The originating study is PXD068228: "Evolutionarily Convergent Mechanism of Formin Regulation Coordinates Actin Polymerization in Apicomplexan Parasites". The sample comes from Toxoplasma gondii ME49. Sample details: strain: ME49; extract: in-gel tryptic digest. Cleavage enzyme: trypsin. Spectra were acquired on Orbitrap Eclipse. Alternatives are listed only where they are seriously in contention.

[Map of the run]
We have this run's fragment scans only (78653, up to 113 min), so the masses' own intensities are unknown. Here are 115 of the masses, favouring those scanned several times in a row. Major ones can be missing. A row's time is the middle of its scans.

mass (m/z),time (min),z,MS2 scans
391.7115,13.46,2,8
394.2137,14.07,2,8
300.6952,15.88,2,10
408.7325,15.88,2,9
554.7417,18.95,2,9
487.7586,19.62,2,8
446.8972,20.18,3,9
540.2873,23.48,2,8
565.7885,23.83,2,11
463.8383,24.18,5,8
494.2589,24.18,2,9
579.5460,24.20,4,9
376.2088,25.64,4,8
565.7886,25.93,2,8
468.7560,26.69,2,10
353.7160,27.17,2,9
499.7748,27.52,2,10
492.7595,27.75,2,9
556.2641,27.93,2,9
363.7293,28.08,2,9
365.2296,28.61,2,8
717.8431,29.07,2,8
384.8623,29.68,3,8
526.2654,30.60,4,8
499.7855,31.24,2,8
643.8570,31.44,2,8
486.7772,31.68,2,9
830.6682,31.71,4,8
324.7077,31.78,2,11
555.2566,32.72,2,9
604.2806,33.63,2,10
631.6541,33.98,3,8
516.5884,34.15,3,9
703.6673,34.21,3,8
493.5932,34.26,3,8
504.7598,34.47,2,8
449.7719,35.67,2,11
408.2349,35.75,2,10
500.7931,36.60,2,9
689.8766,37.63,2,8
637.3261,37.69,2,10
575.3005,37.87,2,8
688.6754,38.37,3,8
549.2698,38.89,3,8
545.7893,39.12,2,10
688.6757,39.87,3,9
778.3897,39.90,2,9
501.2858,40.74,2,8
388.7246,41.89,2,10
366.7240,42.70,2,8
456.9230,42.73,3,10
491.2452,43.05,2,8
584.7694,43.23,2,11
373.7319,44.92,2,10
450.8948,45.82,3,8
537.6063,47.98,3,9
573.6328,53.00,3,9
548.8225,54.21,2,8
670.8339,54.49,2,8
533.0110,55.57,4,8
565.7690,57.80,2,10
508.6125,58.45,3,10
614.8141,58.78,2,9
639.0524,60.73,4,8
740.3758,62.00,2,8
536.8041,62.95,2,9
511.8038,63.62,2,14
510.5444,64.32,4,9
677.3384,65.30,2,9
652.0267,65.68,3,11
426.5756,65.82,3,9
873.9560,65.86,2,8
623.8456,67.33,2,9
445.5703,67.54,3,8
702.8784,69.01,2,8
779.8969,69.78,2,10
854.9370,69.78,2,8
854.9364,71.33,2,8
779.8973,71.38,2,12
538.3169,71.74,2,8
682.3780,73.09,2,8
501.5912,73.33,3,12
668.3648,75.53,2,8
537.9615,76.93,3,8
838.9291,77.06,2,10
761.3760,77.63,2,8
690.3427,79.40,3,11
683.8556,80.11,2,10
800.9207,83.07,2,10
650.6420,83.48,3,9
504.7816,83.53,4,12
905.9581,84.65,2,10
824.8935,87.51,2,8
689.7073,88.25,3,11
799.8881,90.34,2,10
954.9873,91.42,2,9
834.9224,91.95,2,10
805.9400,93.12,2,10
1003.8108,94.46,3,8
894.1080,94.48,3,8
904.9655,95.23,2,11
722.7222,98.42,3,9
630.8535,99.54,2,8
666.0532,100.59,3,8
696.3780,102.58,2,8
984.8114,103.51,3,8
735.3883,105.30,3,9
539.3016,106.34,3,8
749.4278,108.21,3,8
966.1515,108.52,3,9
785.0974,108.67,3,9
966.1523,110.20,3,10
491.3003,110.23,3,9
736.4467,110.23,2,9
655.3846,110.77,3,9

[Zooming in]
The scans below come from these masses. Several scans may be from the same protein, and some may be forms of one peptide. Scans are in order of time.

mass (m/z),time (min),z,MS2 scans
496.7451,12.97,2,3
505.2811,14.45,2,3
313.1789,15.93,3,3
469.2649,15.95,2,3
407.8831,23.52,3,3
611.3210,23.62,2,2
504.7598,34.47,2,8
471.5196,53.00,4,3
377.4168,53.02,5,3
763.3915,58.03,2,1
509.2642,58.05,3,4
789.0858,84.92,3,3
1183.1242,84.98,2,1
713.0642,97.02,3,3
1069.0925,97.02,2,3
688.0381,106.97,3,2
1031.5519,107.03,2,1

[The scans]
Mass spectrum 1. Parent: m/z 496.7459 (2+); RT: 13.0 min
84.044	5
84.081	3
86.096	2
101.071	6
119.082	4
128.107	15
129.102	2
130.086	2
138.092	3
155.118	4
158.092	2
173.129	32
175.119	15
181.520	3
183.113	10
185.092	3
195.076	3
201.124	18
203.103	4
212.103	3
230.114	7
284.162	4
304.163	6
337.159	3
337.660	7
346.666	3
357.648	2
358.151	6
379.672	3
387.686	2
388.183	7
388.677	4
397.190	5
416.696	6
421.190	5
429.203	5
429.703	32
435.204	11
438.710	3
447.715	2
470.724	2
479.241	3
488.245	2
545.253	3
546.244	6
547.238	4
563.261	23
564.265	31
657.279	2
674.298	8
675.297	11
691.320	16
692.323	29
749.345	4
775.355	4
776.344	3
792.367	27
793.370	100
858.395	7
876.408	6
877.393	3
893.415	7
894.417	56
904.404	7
Call: VTTQQMER
Confidence: confident, 99%
Competing matches: none
Protein: Rhoptry neck protein RON8 (RON8, S8F1T4)
Annotation: y1 at 175.119, y2 at 304.163, y3 at 435.204, y4 at 563.261, y5 at 691.320, y6 at 792.367, y7 at 893.415, b2 at 201.124, y1-NH3 at 158.092, y4-H2O at 545.253, y5-NH3 at 674.298, y5-H2O²⁺ at 337.159, y6-H2O²⁺ at 387.686, b2-H2O at 183.113, b3-H2O at 284.162, a2 at 173.129, imm(E-H2O) at 84.044, imm(Q) at 101.071

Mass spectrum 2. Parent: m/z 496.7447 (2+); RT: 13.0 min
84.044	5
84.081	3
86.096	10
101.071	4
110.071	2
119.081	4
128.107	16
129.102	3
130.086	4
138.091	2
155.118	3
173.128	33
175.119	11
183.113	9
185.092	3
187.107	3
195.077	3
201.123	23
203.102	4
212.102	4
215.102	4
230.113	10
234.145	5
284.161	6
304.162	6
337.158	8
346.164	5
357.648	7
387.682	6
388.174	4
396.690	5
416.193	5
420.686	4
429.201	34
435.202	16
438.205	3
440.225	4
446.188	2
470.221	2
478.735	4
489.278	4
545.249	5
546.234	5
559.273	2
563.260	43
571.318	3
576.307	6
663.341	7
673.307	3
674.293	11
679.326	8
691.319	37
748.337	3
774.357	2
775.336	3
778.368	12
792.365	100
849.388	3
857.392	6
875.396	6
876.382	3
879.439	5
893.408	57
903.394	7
Same precursor as scan 1 and at about the same time. Recurring here: that scan's b2, y1, y2, y3, y4, y5, y6 and y7.
Call: VTTQQMER
Confidence: confident, 99%
Competing matches: none
Protein: Rhoptry neck protein RON8 (RON8, S8F1T4)
Annotation: y1 at 175.119, y2 at 304.162, y3 at 435.202, y4 at 563.260, y5 at 691.319, y5²⁺ at 346.164, y6 at 792.365, y6²⁺ at 396.690, y7 at 893.408, b2 at 201.123, y4-H2O at 545.249, y4-NH3 at 546.234, y5-H2O at 673.307, y5-NH3 at 674.293, y5-H2O²⁺ at 337.158, y6-H2O at 774.357, y6-NH3 at 775.336, y6-H2O²⁺ at 387.682, y6-NH3²⁺ at 388.174, y7-H2O at 875.396, y7-NH3 at 876.382, y7-H2O²⁺ at 438.205, b2-H2O at 183.113, b3-H2O at 284.161, a2 at 173.128, internal-TT-H2O at 185.092, internal-TT at 203.102, internal-TQ-H2O at 212.102, internal-TQ at 230.113, imm(E-H2O) at 84.044, imm(Q) at 101.071

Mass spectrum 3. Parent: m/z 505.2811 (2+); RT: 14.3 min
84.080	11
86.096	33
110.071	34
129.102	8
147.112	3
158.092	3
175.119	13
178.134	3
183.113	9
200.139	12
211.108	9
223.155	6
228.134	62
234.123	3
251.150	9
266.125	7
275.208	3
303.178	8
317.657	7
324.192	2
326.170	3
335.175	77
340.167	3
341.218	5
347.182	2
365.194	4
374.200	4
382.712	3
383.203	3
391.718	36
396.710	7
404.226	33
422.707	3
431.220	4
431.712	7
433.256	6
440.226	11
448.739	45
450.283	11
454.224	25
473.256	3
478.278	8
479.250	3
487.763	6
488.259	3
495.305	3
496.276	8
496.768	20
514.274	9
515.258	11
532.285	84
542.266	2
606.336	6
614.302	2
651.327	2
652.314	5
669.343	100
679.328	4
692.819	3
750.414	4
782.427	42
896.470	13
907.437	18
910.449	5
Call: LNLHQTGAR
Confidence: confident, 99%
Competing matches: none
Protein: Rhoptry neck protein RON8 (RON8, S8F1T4)
Annotation: y1 at 175.119, y3 at 303.178, y4 at 404.226, y5 at 532.285, y6 at 669.343, y6²⁺ at 335.175, y7 at 782.427, y7²⁺ at 391.718, y8 at 896.470, y8²⁺ at 448.739, b2 at 228.134, b3 at 341.218, b4 at 478.278, b5 at 606.336, y1-NH3 at 158.092, y5-H2O at 514.274, y5-NH3 at 515.258, y6-H2O at 651.327, y6-NH3 at 652.314, y6-H2O²⁺ at 326.170, y7-NH3²⁺ at 383.203, y8-NH3²⁺ at 440.226, b2-NH3 at 211.108, b3-NH3 at 324.192, a2 at 200.139, a4 at 450.283, p-H2O²⁺ at 496.276, p-NH3²⁺ at 496.768, internal-LH-CO at 223.155, internal-LH at 251.150, internal-HQ at 266.125, internal-NLH at 365.194, imm(L/I) at 86.096, imm(H) at 110.071

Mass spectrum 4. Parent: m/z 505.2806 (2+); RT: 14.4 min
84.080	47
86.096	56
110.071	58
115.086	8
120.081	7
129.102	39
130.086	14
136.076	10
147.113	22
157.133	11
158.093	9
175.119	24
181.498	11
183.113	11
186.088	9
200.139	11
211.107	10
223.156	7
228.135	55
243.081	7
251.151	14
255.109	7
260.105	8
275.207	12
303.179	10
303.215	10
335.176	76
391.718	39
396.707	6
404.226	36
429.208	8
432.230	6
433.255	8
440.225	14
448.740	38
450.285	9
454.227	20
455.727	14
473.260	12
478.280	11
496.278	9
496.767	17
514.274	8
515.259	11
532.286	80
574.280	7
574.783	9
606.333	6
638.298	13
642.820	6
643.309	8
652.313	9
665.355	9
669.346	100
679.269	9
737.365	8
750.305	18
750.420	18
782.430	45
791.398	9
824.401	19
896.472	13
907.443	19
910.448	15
Same precursor as scan 3 and at about the same time. Recurring here: scan 3's y4, y5, y6, y6²⁺, y7, y7²⁺, y8 and y8²⁺.
Call: LNLHQTGAR
Confidence: confident, 99%
Competing matches: none
Protein: Rhoptry neck protein RON8 (RON8, S8F1T4)
Annotation: y1 at 175.119, y3 at 303.179, y4 at 404.226, y5 at 532.286, y6 at 669.346, y6²⁺ at 335.176, y7 at 782.430, y7²⁺ at 391.718, y8 at 896.472, y8²⁺ at 448.740, b2 at 228.135, b4 at 478.280, b5 at 606.333, y1-NH3 at 158.093, y5-H2O at 514.274, y5-NH3 at 515.259, y6-NH3 at 652.313, y8-NH3²⁺ at 440.225, b2-NH3 at 211.107, a2 at 200.139, a4 at 450.285, p-H2O²⁺ at 496.278, p-NH3²⁺ at 496.767, internal-LH-CO at 223.156, internal-LH at 251.151, imm(L/I) at 86.096, imm(H) at 110.071

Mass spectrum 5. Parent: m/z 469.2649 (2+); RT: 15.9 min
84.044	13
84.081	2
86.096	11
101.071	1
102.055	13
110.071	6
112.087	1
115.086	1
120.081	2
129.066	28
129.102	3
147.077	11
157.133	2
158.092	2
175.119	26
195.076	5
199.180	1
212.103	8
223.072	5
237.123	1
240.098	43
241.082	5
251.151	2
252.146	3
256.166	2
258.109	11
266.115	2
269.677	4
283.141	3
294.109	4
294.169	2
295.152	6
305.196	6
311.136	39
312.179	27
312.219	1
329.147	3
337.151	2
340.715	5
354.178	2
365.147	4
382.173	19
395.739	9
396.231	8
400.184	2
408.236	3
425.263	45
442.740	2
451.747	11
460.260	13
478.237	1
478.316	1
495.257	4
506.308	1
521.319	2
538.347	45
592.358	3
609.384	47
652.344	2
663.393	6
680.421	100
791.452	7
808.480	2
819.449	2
Call: EQAALLHR
Confidence: confident, 99%
Competing matches: none
Protein: Rhoptry neck protein RON8 (RON8, S8F1T4)
Annotation: y1 at 175.119, y2 at 312.179, y3 at 425.263, y4 at 538.347, y4²⁺ at 269.677, y5 at 609.384, y5²⁺ at 305.196, y6 at 680.421, y6²⁺ at 340.715, y7 at 808.480, b2 at 258.109, b3 at 329.147, b4 at 400.184, y1-NH3 at 158.092, y2-H2O at 294.169, y2-NH3 at 295.152, y3-NH3 at 408.236, y4-NH3 at 521.319, y5-NH3 at 592.358, y6-NH3 at 663.393, y7-NH3 at 791.452, y7-NH3²⁺ at 396.231, b2-H2O at 240.098, b2-NH3 at 241.082, b3-H2O at 311.136, b4-H2O at 382.173, b5-H2O at 495.257, a1 at 102.055, p-H2O²⁺ at 460.260, internal-LH at 251.151, internal-AAL at 256.166, imm(E-H2O) at 84.044, imm(L/I) at 86.096, imm(Q) at 101.071, imm(H) at 110.071, imm(R-NH3) at 112.087

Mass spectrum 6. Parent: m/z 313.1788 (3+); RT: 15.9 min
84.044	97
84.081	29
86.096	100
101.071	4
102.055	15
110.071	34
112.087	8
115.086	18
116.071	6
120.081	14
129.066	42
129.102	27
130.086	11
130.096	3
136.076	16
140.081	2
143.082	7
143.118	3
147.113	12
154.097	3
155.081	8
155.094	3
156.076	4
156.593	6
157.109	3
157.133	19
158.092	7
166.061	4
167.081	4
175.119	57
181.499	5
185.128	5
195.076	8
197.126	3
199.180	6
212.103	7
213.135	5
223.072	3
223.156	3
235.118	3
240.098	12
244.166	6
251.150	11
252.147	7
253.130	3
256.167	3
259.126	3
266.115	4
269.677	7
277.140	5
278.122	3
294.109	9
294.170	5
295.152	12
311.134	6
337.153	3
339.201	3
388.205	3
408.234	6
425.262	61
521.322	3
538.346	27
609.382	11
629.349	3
The same neutral mass as scan 5, at another charge and at about the same time. Shared peaks include that scan's y1, y3, y4, y4²⁺ and y5.
Call: EQAALLHR
Confidence: confident, 99%
Competing matches: none
Protein: Rhoptry neck protein RON8 (RON8, S8F1T4)
Annotation: y1 at 175.119, y2²⁺ at 156.593, y3 at 425.262, y3²⁺ at 213.135, y4 at 538.346, y4²⁺ at 269.677, y5 at 609.382, y1-H2O at 157.109, y1-NH3 at 158.092, y2-NH3 at 295.152, y3-NH3 at 408.234, y4-NH3 at 521.322, b2-H2O at 240.098, b3-H2O at 311.134, a1 at 102.055, internal-AA-CO at 115.086, internal-AA at 143.082, internal-AL-CO at 157.133, internal-AL at 185.128, internal-LH-CO at 223.156, internal-LH at 251.150, internal-AAL at 256.167, imm(E-H2O) at 84.044, imm(L/I) at 86.096, imm(Q) at 101.071, imm(H) at 110.071, imm(R-NH3) at 112.087

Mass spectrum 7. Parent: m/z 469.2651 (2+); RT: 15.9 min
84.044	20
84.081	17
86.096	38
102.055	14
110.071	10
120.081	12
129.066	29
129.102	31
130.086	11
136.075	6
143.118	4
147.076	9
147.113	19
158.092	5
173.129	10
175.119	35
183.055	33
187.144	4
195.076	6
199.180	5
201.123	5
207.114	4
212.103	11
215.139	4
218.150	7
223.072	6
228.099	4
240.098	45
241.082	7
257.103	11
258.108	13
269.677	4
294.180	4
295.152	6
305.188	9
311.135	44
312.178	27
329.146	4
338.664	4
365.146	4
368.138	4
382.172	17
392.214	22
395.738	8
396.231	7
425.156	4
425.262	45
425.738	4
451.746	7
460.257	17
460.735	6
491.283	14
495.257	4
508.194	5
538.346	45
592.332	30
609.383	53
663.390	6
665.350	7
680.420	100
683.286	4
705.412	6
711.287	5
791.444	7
Same precursor as scan 5 and at about the same time. Recurring here: that scan's b3, y1, y2, y3, y4, y4²⁺, y5 and y6.
Call: EQAALLHR
Confidence: confident, 99%
Competing matches: none
Protein: Rhoptry neck protein RON8 (RON8, S8F1T4)
Annotation: y1 at 175.119, y2 at 312.178, y3 at 425.262, y4 at 538.346, y4²⁺ at 269.677, y5 at 609.383, y6 at 680.420, b2 at 258.108, b3 at 329.146, y1-NH3 at 158.092, y2-NH3 at 295.152, y6-NH3 at 663.390, y7-NH3²⁺ at 396.231, b2-H2O at 240.098, b2-NH3 at 241.082, b3-H2O at 311.135, b4-H2O at 382.172, b5-H2O at 495.257, a1 at 102.055, p-H2O²⁺ at 460.257, imm(E-H2O) at 84.044, imm(L/I) at 86.096, imm(H) at 110.071

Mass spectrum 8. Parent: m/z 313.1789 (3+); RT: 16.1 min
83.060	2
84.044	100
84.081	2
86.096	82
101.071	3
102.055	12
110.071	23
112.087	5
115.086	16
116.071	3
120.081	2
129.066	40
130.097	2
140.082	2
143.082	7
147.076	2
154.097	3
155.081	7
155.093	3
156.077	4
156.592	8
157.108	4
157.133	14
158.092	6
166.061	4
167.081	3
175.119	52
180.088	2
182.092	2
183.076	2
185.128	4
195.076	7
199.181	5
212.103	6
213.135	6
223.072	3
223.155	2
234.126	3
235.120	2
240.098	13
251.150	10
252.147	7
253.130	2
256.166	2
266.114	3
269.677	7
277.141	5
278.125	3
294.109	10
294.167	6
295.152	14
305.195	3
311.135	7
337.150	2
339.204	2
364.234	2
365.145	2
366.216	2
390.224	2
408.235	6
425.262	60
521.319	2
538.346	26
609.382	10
Same precursor as scan 6 and at about the same time. The peaks in common include scan 6's y1, y2²⁺, y3, y3²⁺, y4, y4²⁺ and y5.
Call: EQAALLHR
Confidence: confident, 99%
Competing matches: none
Protein: Rhoptry neck protein RON8 (RON8, S8F1T4)
Annotation: y1 at 175.119, y2²⁺ at 156.592, y3 at 425.262, y3²⁺ at 213.135, y4 at 538.346, y4²⁺ at 269.677, y5 at 609.382, y5²⁺ at 305.195, y1-H2O at 157.108, y1-NH3 at 158.092, y2-H2O at 294.167, y2-NH3 at 295.152, y3-NH3 at 408.235, y4-NH3 at 521.319, b2-H2O at 240.098, b3-H2O at 311.135, a1 at 102.055, internal-AA-CO at 115.086, internal-AA at 143.082, internal-AL-CO at 157.133, internal-AL at 185.128, internal-LH-CO at 223.155, internal-LH at 251.150, internal-AAL at 256.166, internal-LLH at 364.234, imm(E-H2O) at 84.044, imm(L/I) at 86.096, imm(Q) at 101.071, imm(H) at 110.071, imm(R-NH3) at 112.087

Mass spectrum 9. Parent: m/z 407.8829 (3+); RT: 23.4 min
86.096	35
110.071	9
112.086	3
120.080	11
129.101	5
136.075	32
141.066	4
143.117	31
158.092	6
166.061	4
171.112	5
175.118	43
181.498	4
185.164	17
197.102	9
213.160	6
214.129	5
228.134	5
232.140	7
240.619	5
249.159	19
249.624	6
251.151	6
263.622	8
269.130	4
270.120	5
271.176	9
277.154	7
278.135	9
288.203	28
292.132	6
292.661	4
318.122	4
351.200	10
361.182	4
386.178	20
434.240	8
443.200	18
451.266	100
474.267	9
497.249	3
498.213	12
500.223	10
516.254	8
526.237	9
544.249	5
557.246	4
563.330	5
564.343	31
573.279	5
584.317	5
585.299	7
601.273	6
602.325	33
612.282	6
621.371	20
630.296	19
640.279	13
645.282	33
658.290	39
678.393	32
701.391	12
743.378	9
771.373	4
Call: GRGDGTGGLYIR
Confidence: confident, 99%
Competing matches: none
Protein: Rhoptry neck protein RON8 (RON8, S8F1T4)
Annotation: y1 at 175.118, y2 at 288.203, y3 at 451.266, y5 at 621.371, y6 at 678.393, b2 at 214.129, b4 at 386.178, b5 at 443.200, b6 at 544.249, b7 at 601.273, b8 at 658.290, b9 at 771.373, y1-NH3 at 158.092, y2-NH3 at 271.176, y3-NH3 at 434.240, b2-NH3 at 197.102, b6-H2O at 526.237, b6-H2O²⁺ at 263.622, b7-H2O²⁺ at 292.132, b8-H2O at 640.279, a6 at 516.254, a8 at 630.296, a9 at 743.378, internal-GL-CO at 143.117, internal-GL at 171.112, internal-GGL at 228.134, internal-LY-CO at 249.159, internal-LY at 277.154, imm(L/I) at 86.096, imm(R-NH3) at 112.086, imm(Y) at 136.075
Likely interfering peptide: LVQLEGR/2 at m/z 407.74, with b2 at 213.160, y2 at 232.140, y3 at 361.182, y4 at 474.267, y5 at 602.325, y6 at 701.391

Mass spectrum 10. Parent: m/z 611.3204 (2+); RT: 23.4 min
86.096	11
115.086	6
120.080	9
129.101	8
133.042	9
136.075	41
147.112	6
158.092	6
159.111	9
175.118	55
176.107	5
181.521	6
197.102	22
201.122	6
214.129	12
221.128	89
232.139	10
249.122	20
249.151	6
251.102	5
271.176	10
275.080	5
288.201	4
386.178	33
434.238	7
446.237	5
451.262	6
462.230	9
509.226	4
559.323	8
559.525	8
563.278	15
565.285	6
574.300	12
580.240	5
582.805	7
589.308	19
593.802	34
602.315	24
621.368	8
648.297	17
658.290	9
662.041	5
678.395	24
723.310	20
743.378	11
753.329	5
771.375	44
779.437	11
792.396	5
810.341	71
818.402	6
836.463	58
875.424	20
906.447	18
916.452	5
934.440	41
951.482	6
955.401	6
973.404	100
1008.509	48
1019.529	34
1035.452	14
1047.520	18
The same neutral mass as scan 9, in a different charge state and at about the same time. Shared peaks include scan 9's b4, b8, b9, y1, y2, y3, y5 and y6.
Call: GRGDGTGGLYIR
Confidence: confident, 99%
Competing matches: none
Protein: Rhoptry neck protein RON8 (RON8, S8F1T4)
Annotation: y1 at 175.118, y2 at 288.201, y3 at 451.262, y5 at 621.368, y6 at 678.395, y7 at 779.437, y8 at 836.463, y9 at 951.482, y10 at 1008.509, y11²⁺ at 582.805, b2 at 214.129, b4 at 386.178, b8 at 658.290, b9 at 771.375, b10 at 934.440, b11 at 1047.520, y1-NH3 at 158.092, y2-NH3 at 271.176, y3-NH3 at 434.238, y11-NH3²⁺ at 574.300, b2-NH3 at 197.102, a9 at 743.378, a11 at 1019.529, p-H2O²⁺ at 602.315, imm(L/I) at 86.096, imm(Y) at 136.075

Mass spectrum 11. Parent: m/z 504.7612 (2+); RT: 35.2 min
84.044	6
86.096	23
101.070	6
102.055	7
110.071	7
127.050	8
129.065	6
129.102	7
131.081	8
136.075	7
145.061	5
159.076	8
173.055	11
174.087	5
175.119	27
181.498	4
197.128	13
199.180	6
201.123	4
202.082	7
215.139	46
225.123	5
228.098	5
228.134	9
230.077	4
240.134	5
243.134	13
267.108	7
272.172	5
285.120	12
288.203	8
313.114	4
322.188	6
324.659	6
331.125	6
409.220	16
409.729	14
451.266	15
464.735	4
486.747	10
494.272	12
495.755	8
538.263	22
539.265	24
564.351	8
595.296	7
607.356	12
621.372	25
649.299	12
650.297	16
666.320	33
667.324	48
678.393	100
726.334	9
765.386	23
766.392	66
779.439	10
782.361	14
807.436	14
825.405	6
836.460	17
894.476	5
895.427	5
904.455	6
Relative to scan 10, the neutral mass is about 213.12 Da lighter. Recurring here: scan 10's y1, y2, y3, y5, y6, y7 and y8. Moved by the same mass: that scan's b4 to 173.055 (b2 here).
Call: GDGTGGLYIR
Confidence: confident, 99%
Competing matches: none
Protein: Rhoptry neck protein RON8 (RON8, S8F1T4)
Annotation: y1 at 175.119, y2 at 288.203, y3 at 451.266, y4 at 564.351, y5 at 621.372, y6 at 678.393, y7 at 779.439, y8 at 836.460, b2 at 173.055, b3 at 230.077, b4 at 331.125, y8-H2O²⁺ at 409.729, b4-H2O at 313.114, a2 at 145.061, a3 at 202.082, p-H2O²⁺ at 495.755, internal-GGL at 228.134, imm(L/I) at 86.096, imm(Y) at 136.075
Likely interfering peptide: EIVQESFR/2 at m/z 504.26, with b2 at 243.134, y2 at 322.188, y3 at 409.220, y4 at 538.263, y5 at 666.320, y6 at 765.386

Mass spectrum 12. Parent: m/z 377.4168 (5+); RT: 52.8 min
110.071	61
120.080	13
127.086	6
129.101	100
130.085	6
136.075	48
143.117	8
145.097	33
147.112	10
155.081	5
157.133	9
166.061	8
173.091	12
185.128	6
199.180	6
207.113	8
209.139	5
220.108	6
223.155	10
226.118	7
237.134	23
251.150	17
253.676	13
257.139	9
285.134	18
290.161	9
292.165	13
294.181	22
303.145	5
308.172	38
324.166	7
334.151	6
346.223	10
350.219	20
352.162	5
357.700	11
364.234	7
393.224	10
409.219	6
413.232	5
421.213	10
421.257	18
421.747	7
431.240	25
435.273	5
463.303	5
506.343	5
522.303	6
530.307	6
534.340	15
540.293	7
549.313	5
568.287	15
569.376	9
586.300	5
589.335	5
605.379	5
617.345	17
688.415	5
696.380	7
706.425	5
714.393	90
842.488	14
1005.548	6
Call: TAVHLLATAYKPSVHFK
Confidence: confident, 99%
Competing matches: none
Protein: Rhoptry neck protein RON8 (RON8, S8F1T4)
Annotation: y1 at 147.112, y2 at 294.181, y3 at 431.240, y4 at 530.307, y5 at 617.345, y6 at 714.393, y6²⁺ at 357.700, y7 at 842.488, y7²⁺ at 421.747, y8 at 1005.548, b2 at 173.091, b4 at 409.219, b5 at 522.303, b7 at 706.425, y1-H2O at 129.101, y1-NH3 at 130.085, y6-H2O at 696.380, y7-NH3²⁺ at 413.232, b2-H2O at 155.081, b7-H2O at 688.415, a2 at 145.097, internal-LA-CO at 157.133, internal-LA at 185.128, internal-VH-CO at 209.139, internal-HL-CO at 223.155, internal-VH at 237.134, internal-HL at 251.150, internal-HF-CO at 257.139, internal-HF at 285.134, internal-YK at 292.165, internal-AVH at 308.172, internal-SVH at 324.166, internal-VHL at 350.219, internal-HLL at 364.234, internal-AVHL at 421.257, internal-HLLA at 435.273, internal-VHLL at 463.303, internal-PSVHF at 568.287, imm(H) at 110.071, imm(F) at 120.080, imm(Y) at 136.075

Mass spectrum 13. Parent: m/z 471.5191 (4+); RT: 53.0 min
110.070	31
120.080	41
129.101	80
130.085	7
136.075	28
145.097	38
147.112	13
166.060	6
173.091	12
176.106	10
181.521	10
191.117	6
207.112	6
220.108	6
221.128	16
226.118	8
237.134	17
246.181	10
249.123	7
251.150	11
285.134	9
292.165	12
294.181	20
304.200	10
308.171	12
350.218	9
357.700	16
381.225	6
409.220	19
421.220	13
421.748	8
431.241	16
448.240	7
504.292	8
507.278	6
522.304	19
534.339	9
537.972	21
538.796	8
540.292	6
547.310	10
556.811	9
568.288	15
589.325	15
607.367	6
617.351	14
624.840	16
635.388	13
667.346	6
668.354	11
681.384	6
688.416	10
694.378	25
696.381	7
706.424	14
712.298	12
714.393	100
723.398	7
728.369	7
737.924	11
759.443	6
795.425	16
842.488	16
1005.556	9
The same neutral mass as scan 12, in a different charge state and at about the same time. Recurring here: that scan's y1, y2, y3, y6, y6²⁺, y7, y7²⁺ and y8.
Call: TAVHLLATAYKPSVHFK
Confidence: confident, 99%
Competing matches: none
Protein: Rhoptry neck protein RON8 (RON8, S8F1T4)
Annotation: y1 at 147.112, y2 at 294.181, y3 at 431.241, y6 at 714.393, y6²⁺ at 357.700, y7 at 842.488, y7²⁺ at 421.748, y8 at 1005.556, y9²⁺ at 538.796, y10²⁺ at 589.325, y11²⁺ at 624.840, y12²⁺ at 681.384, y13²⁺ at 737.924, y14³⁺ at 537.972, b2 at 173.091, b4 at 409.220, b5 at 522.304, b6 at 635.388, b7 at 706.424, y1-H2O at 129.101, y1-NH3 at 130.085, y6-H2O at 696.381, b5-H2O at 504.292, b7-H2O at 688.416, a2 at 145.097, a4 at 381.225, internal-VH at 237.134, internal-HL at 251.150, internal-HF at 285.134, internal-YK at 292.165, internal-AVH at 308.171, internal-VHL at 350.218, internal-PSVH at 421.220, internal-PSVHF at 568.288, imm(H) at 110.070, imm(F) at 120.080, imm(Y) at 136.075
Likely interfering peptide: FTFVSDVK/2 at m/z 471.75, with y2 at 246.181, b2 at 249.123, y4 at 448.240, y5 at 547.310, y6 at 694.378, y7 at 795.425

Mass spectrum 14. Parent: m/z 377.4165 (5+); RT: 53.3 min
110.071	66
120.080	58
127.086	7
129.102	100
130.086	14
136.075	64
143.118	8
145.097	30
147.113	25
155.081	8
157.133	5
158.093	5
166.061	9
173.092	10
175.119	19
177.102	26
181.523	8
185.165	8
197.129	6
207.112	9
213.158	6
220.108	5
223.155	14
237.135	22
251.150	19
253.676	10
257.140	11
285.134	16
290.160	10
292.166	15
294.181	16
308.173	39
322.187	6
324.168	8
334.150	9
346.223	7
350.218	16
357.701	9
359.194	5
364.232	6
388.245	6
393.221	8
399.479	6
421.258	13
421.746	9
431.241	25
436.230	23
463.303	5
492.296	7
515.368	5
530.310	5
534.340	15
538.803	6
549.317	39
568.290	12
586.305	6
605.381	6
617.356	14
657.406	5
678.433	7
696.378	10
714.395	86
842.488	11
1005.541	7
Same neutral mass as scan 13, at another charge and at about the same time. Recurring here: that scan's y2, y3, y6, y6²⁺, y7, y7²⁺, y8 and y9²⁺.
Call: TAVHLLATAYKPSVHFK
Confidence: confident, 99%
Competing matches: none
Protein: Rhoptry neck protein RON8 (RON8, S8F1T4)
Annotation: y1 at 147.113, y2 at 294.181, y3 at 431.241, y4 at 530.310, y6 at 714.395, y6²⁺ at 357.701, y7 at 842.488, y7²⁺ at 421.746, y8 at 1005.541, y9²⁺ at 538.803, y10³⁺ at 393.221, b2 at 173.092, y1-H2O at 129.102, y1-NH3 at 130.086, y4-NH3²⁺ at 257.140, y6-H2O at 696.378, b2-H2O at 155.081, a2 at 145.097, internal-HL-CO at 223.155, internal-VH at 237.135, internal-HL at 251.150, internal-HF at 285.134, internal-YK at 292.166, internal-AVH at 308.173, internal-SVH at 324.168, internal-VHL at 350.218, internal-HLL at 364.232, internal-AVHL at 421.258, internal-VHLL at 463.303, internal-PSVHF at 568.290, imm(H) at 110.071, imm(F) at 120.080, imm(Y) at 136.075

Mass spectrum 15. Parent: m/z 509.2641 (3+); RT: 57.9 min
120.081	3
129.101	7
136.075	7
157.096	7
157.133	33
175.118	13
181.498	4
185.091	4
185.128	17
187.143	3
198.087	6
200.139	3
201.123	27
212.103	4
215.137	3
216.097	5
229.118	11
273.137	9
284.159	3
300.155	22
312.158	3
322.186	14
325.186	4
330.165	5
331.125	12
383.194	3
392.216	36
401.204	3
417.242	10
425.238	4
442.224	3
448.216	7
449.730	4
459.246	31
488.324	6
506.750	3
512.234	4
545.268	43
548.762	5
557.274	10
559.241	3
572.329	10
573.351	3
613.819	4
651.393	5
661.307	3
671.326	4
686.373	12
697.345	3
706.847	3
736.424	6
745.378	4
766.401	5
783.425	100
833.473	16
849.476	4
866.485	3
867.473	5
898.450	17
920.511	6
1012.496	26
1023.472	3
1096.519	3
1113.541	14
Call: LADLTNDPNIHFR
Confidence: confident, 99%
Competing matches: none
Protein: Rhoptry neck protein RON8 (RON8, S8F1T4)
Annotation: y1 at 175.118, y2 at 322.186, y3 at 459.246, y4 at 572.329, y5 at 686.373, y6 at 783.425, y6²⁺ at 392.216, y7 at 898.450, y7²⁺ at 449.730, y8 at 1012.496, y8²⁺ at 506.750, y9 at 1113.541, y9²⁺ at 557.274, y10²⁺ at 613.819, y11²⁺ at 671.326, y12²⁺ at 706.847, b2 at 185.128, b3 at 300.155, y3-NH3 at 442.224, y6-NH3 at 766.401, y9-NH3 at 1096.519, y9-NH3²⁺ at 548.762, a2 at 157.133, internal-LT-CO at 187.143, internal-TN-H2O at 198.087, internal-DL-CO at 201.123, internal-PN at 212.103, internal-LT at 215.137, internal-TN at 216.097, internal-DL at 229.118, internal-PNI at 325.186, internal-DLT at 330.165, internal-TND at 331.125, internal-ADLT at 401.204, imm(F) at 120.081
Likely interfering peptide: KFVLYQSLPGSER/3 at m/z 508.61, with y4 at 448.216, b4 at 488.324, y5 at 545.268, y7 at 745.378

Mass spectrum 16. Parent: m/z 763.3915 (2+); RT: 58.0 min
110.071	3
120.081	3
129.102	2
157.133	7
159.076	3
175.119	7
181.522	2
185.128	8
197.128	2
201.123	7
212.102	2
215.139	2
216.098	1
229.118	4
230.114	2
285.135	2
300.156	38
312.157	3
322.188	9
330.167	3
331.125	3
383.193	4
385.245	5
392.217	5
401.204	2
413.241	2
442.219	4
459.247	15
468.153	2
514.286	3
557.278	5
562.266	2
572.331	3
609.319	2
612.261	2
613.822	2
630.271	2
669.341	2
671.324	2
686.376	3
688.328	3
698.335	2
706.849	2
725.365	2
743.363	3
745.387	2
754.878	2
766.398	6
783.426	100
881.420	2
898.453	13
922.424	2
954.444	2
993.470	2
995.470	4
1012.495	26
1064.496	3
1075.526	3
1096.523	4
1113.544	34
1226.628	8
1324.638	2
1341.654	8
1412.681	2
The same neutral mass as scan 15, at another charge and at about the same time. Shared peaks include scan 15's y6²⁺, y7, y8, y9, y9²⁺, y10²⁺, y11²⁺ and y12²⁺.
Call: LADLTNDPNIHFR
Confidence: confident, 99%
Competing matches: none
Protein: Rhoptry neck protein RON8 (RON8, S8F1T4)
Annotation: y1 at 175.119, y2 at 322.188, y3 at 459.247, y4 at 572.331, y5 at 686.376, y6 at 783.426, y6²⁺ at 392.217, y7 at 898.453, y8 at 1012.495, y9 at 1113.544, y9²⁺ at 557.278, y10 at 1226.628, y10²⁺ at 613.822, y11 at 1341.654, y11²⁺ at 671.324, y12 at 1412.681, y12²⁺ at 706.849, b2 at 185.128, b3 at 300.156, b4 at 413.241, b5 at 514.286, b7 at 743.363, b9 at 954.444, y3-NH3 at 442.219, y5-NH3 at 669.341, y6-NH3 at 766.398, y7-NH3 at 881.420, y8-NH3 at 995.470, y9-NH3 at 1096.523, y11-NH3 at 1324.638, y12-NH3²⁺ at 698.335, a2 at 157.133, a4 at 385.245, p-NH3²⁺ at 754.878, internal-LT-H2O at 197.128, internal-DL-CO at 201.123, internal-PN at 212.102, internal-LT at 215.139, internal-TN at 216.098, internal-DL at 229.118, internal-HF at 285.135, internal-DLT-H2O at 312.157, internal-DLT at 330.167, internal-TND at 331.125, internal-ADLT at 401.204, internal-PNIHF at 609.319, imm(H) at 110.071, imm(F) at 120.081

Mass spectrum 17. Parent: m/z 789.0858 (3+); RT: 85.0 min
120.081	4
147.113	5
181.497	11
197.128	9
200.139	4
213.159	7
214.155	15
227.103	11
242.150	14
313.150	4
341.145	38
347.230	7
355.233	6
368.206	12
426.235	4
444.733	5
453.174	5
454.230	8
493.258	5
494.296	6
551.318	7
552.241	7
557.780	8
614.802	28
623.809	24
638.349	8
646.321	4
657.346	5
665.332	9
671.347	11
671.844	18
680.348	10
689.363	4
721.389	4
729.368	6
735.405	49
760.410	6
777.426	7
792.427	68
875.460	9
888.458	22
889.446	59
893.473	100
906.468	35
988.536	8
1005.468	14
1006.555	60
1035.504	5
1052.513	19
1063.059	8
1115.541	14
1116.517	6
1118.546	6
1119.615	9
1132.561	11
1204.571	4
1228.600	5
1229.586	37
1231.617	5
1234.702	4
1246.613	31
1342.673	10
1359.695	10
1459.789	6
Call: QLIVDHAEPENILTGPGSFSIK
Confidence: confident, 99%
Competing matches: none
Protein: Rhoptry neck protein RON8 (RON8, S8F1T4)
Annotation: y1 at 147.113, y3 at 347.230, y4 at 494.296, y6 at 638.349, y7 at 735.405, y7²⁺ at 368.206, y8 at 792.427, y9 at 893.473, y10 at 1006.555, y14 at 1459.789, b2 at 242.150, b3 at 355.233, b7 at 777.426, b8 at 906.468, b10 at 1132.561, b11 at 1246.613, b11²⁺ at 623.809, b12 at 1359.695, b12²⁺ at 680.348, y9-H2O at 875.460, y14-H2O²⁺ at 721.389, b5-H2O at 551.318, b6-NH3 at 689.363, b8-H2O at 888.458, b8-NH3 at 889.446, b8-H2O²⁺ at 444.733, b9-H2O²⁺ at 493.258, b10-NH3 at 1115.541, b10-H2O²⁺ at 557.780, b11-H2O at 1228.600, b11-NH3 at 1229.586, b11-H2O²⁺ at 614.802, b12-NH3 at 1342.673, b12-H2O²⁺ at 671.347, b12-NH3²⁺ at 671.844, a2 at 214.155, internal-IV at 213.159, internal-EP at 227.103, internal-TGPG at 313.150, internal-PEN at 341.145, internal-DHAE at 453.174, internal-PENI at 454.230, imm(F) at 120.081

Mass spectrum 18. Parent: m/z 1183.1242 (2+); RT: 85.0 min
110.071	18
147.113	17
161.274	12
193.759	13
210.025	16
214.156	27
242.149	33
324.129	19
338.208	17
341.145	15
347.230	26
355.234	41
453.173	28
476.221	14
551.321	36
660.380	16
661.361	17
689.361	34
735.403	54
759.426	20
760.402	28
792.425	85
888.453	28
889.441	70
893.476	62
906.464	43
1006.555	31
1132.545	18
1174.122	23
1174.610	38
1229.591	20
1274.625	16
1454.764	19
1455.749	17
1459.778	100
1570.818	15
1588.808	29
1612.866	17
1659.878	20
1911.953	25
Same neutral mass as scan 17, at another charge and at about the same time. Recurring here: that scan's b10, y1, y3, y7, y8, y9, y10 and y14.
Call: QLIVDHAEPENILTGPGSFSIK
Confidence: confident, 99%
Competing matches: none
Protein: Rhoptry neck protein RON8 (RON8, S8F1T4)
Annotation: y1 at 147.113, y3 at 347.230, y7 at 735.403, y8 at 792.425, y9 at 893.476, y10 at 1006.555, y14 at 1459.778, y15 at 1588.808, y16 at 1659.878, y18 at 1911.953, b2 at 242.149, b3 at 355.234, b8 at 906.464, b10 at 1132.545, y15-H2O at 1570.818, b3-NH3 at 338.208, b5-H2O at 551.321, b6-NH3 at 689.361, b7-H2O at 759.426, b7-NH3 at 760.402, b8-H2O at 888.453, b8-NH3 at 889.441, b11-NH3 at 1229.591, b13-H2O at 1454.764, b13-NH3 at 1455.749, a2 at 214.156, p-H2O²⁺ at 1174.122, p-NH3²⁺ at 1174.610, internal-DHA at 324.129, internal-PEN at 341.145, internal-DHAE at 453.173, imm(H) at 110.071

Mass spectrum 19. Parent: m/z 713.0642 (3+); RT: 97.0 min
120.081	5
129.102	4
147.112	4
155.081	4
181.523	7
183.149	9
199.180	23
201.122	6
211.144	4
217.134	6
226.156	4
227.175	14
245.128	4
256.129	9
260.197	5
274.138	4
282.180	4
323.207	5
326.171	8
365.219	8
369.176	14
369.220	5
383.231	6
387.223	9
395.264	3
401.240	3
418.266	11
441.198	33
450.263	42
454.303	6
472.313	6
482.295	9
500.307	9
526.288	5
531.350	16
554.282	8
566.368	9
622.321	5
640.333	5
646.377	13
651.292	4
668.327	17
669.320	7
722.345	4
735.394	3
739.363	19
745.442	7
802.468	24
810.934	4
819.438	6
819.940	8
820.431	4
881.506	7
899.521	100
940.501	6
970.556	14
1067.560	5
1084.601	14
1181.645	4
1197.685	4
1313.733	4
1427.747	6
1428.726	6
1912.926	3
Call: LLSSVPIDDLNAPGVDIGTLK
Confidence: confident, 99%
Competing matches: none
Protein: Rhoptry neck protein RON8 (RON8, S8F1T4)
Annotation: y1 at 147.112, y2 at 260.197, y4 at 418.266, y5 at 531.350, y6 at 646.377, y7 at 745.442, y8 at 802.468, y9 at 899.521, y9²⁺ at 450.263, y10 at 970.556, y11 at 1084.601, y12 at 1197.685, y14 at 1427.747, y16²⁺ at 819.438, b2 at 227.175, b4 at 401.240, b5 at 500.307, b9 at 940.501, y1-H2O at 129.102, y4-NH3²⁺ at 201.122, y9-H2O at 881.506, y16-NH3²⁺ at 810.934, b4-H2O at 383.231, b5-H2O at 482.295, a2 at 199.180, a5 at 472.313, internal-PG at 155.081, internal-PI-CO at 183.149, internal-PI at 211.144, internal-SSV-H2O at 256.129, internal-SSV at 274.138, internal-PID at 326.171, internal-PGVD at 369.176, internal-LSSV at 387.223, internal-PIDD at 441.198, internal-PIDDL at 554.282, internal-PIDDLN at 668.327, y16²⁺ M+1 at 819.940

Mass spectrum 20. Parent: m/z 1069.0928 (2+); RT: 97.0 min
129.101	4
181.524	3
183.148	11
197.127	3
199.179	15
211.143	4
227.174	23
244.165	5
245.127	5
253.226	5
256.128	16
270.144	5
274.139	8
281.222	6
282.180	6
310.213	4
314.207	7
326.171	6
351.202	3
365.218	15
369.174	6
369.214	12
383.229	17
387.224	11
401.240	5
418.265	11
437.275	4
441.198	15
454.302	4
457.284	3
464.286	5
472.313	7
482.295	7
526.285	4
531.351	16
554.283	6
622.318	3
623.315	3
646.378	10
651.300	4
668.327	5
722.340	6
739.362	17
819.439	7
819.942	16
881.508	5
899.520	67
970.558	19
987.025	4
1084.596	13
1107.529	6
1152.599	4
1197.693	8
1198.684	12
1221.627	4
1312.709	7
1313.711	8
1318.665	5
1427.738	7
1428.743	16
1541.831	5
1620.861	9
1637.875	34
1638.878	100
Same neutral mass as scan 19, at another charge and at about the same time. The peaks in common include that scan's y5, y6, y9, y10, y11, y12, y14 and y16²⁺.
Call: LLSSVPIDDLNAPGVDIGTLK
Confidence: confident, 99%
Competing matches: none
Protein: Rhoptry neck protein RON8 (RON8, S8F1T4)
Annotation: y4 at 418.265, y5 at 531.351, y6 at 646.378, y9 at 899.520, y10 at 970.558, y11 at 1084.596, y12 at 1197.693, y13 at 1312.709, y14 at 1427.738, y16 at 1637.875, y16²⁺ at 819.439, b2 at 227.174, b3 at 314.207, b4 at 401.240, y1-H2O at 129.101, y9-H2O at 881.508, y16-NH3 at 1620.861, b4-H2O at 383.229, b5-H2O at 482.295, b12-NH3 at 1221.627, a2 at 199.179, internal-PI-CO at 183.148, internal-VP at 197.127, internal-PI at 211.143, internal-SSV-H2O at 256.128, internal-SSV at 274.139, internal-VPI at 310.213, internal-PID at 326.171, internal-PGVD at 369.174, internal-LSSV at 387.224, internal-PIDD at 441.198, internal-PIDDL at 554.283, internal-PIDDLN at 668.327, y13 M+1 at 1313.711

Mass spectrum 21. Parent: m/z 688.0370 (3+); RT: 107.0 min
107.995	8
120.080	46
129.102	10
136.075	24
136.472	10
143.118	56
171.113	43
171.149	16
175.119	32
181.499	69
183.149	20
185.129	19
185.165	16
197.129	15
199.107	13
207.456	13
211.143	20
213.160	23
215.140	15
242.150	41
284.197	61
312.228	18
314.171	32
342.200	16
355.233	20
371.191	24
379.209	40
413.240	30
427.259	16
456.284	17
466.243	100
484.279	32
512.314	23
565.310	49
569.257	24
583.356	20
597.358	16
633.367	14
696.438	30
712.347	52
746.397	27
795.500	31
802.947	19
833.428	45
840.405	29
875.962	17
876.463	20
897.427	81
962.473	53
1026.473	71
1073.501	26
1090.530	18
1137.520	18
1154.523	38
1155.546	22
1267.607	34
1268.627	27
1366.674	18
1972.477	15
Call: GLLAEIVVLQEGQM(ox)VSGFR
Confidence: confident, 99%
Competing matches: none
Protein: Rhoptry neck protein RON8 (RON8, S8F1T4)
Annotation: y1 at 175.119, y3 at 379.209, y4 at 466.243, y5 at 565.310, y6 at 712.347, y7 at 840.405, y8 at 897.427, y9 at 1026.473, y10 at 1154.523, y11 at 1267.607, y12 at 1366.674, b2 at 171.113, b3 at 284.197, b4 at 355.233, b5 at 484.279, b6 at 597.358, b7 at 696.438, b8 at 795.500, y8-CH4SO at 833.428, y9-CH4SO at 962.473, y10-CH4SO at 1090.530, y10-NH3 at 1137.520, y10-NH3²⁺ at 569.257, a2 at 143.118, a5 at 456.284, internal-LA at 185.129, internal-IV-CO at 185.165, internal-IV at 213.160, internal-LQ at 242.150, internal-IVV at 312.228, internal-LAE at 314.171, internal-EIV at 342.200, internal-LQE at 371.191, internal-AEIV at 413.240, internal-LLAE at 427.259, imm(F) at 120.080

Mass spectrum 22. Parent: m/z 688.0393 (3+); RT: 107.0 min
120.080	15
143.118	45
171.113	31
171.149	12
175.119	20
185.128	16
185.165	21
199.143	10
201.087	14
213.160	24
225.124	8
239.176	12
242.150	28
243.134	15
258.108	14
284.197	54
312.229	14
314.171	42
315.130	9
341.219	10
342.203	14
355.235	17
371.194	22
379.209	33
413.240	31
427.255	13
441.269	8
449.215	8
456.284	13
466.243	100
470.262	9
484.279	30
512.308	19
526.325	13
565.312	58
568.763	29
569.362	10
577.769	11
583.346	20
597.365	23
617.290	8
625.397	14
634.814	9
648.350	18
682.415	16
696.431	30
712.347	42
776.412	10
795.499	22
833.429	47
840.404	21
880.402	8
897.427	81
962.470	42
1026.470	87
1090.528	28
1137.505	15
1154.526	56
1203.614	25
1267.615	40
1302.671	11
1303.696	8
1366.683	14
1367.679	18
The same precursor as scan 21 and at about the same time. Recurring here: that scan's y5, y6, y7, y8, y9, y10, y11 and y12.
Call: GLLAEIVVLQEGQM(ox)VSGFR
Confidence: confident, 99%
Competing matches: none
Protein: Rhoptry neck protein RON8 (RON8, S8F1T4)
Annotation: y1 at 175.119, y3 at 379.209, y4 at 466.243, y5 at 565.312, y6 at 712.347, y7 at 840.404, y8 at 897.427, y8²⁺ at 449.215, y9 at 1026.470, y10 at 1154.526, y10²⁺ at 577.769, y11 at 1267.615, y12 at 1366.683, b2 at 171.113, b3 at 284.197, b4 at 355.235, b5 at 484.279, b6 at 597.365, b7 at 696.431, b8 at 795.499, y6-CH4SO at 648.350, y7-CH4SO at 776.412, y8-CH4SO at 833.429, y8-NH3 at 880.402, y9-CH4SO at 962.470, y10-CH4SO at 1090.528, y10-NH3 at 1137.505, y10-H2O²⁺ at 568.763, y11-CH4SO at 1203.614, a2 at 143.118, a5 at 456.284, internal-VV-CO at 171.149, internal-LA at 185.128, internal-IV-CO at 185.165, internal-VV at 199.143, internal-AE at 201.087, internal-IV at 213.160, internal-EI-H2O at 225.124, internal-LQ at 242.150, internal-EI at 243.134, internal-QE at 258.108, internal-IVV at 312.229, internal-LAE at 314.171, internal-QEG at 315.130, internal-VLQ at 341.219, internal-EIV at 342.203, internal-LQE at 371.194, internal-AEIV at 413.240, internal-LLAE at 427.255, internal-EIVV at 441.269, internal-VLQE at 470.262, imm(F) at 120.080, y12 M+1 at 1367.679

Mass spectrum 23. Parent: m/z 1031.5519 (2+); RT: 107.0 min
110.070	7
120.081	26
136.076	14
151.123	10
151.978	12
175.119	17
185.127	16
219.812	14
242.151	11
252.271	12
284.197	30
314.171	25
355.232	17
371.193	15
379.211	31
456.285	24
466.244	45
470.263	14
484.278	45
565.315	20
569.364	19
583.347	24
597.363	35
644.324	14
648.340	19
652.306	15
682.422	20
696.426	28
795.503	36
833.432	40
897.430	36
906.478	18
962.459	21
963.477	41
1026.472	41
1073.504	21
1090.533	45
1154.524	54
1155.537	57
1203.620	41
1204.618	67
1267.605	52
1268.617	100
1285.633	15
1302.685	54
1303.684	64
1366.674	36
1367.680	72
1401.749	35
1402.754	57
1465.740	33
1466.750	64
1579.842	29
The same neutral mass as scan 21, in a different charge state and at about the same time. Shared peaks include scan 21's y3, y4, y5, y8, y9, y10, y11 and y12.
Call: GLLAEIVVLQEGQM(ox)VSGFR
Confidence: confident, 99%
Competing matches: none
Protein: Rhoptry neck protein RON8 (RON8, S8F1T4)
Annotation: y1 at 175.119, y3 at 379.211, y4 at 466.244, y5 at 565.315, y8 at 897.430, y9 at 1026.472, y10 at 1154.524, y11 at 1267.605, y12 at 1366.674, y13 at 1465.740, b3 at 284.197, b4 at 355.232, b5 at 484.278, b6 at 597.363, b7 at 696.426, b8 at 795.503, y8-CH4SO at 833.432, y10-CH4SO at 1090.533, y11-CH4SO at 1203.620, y12-CH4SO at 1302.685, y13-CH4SO at 1401.749, b15-NH3 at 1579.842, a5 at 456.285, a6 at 569.364, internal-LAE at 314.171, internal-LQE at 371.193, internal-VLQE at 470.263, imm(F) at 120.081, y10 M+1 at 1155.537, y12-CH4SO M+1 at 1303.684, y13-CH4SO M+1 at 1402.754

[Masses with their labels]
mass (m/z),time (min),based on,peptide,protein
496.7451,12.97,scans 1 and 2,VTTQQMER,RON8
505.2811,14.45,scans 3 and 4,LNLHQTGAR,RON8
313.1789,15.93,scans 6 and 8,EQAALLHR,RON8
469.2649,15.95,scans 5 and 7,EQAALLHR,RON8
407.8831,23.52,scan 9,GRGDGTGGLYIR,RON8
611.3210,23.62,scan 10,GRGDGTGGLYIR,RON8
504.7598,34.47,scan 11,GDGTGGLYIR,RON8
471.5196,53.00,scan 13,TAVHLLATAYKPSVHFK,RON8
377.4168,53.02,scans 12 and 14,TAVHLLATAYKPSVHFK,RON8
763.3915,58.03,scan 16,LADLTNDPNIHFR,RON8
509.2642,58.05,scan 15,LADLTNDPNIHFR,RON8
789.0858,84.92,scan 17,QLIVDHAEPENILTGPGSFSIK,RON8
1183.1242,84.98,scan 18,QLIVDHAEPENILTGPGSFSIK,RON8
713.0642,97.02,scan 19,LLSSVPIDDLNAPGVDIGTLK,RON8
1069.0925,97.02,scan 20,LLSSVPIDDLNAPGVDIGTLK,RON8
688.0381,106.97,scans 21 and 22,GLLAEIVVLQEGQM(ox)VSGFR,RON8
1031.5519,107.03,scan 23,GLLAEIVVLQEGQM(ox)VSGFR,RON8

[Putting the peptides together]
- Scans 1, 2, 3, 4, 5, 6, 7, 8, 9, 10, 11, 12, 13, 14, 15, 16, 17, 18, 19, 20, 21, 22 and 23: 10 peptides of Rhoptry neck protein RON8 (RON8, S8F1T4). These scans cover residues 122-148, 155-175, 180-217 and 225-267 of its 2980 residues.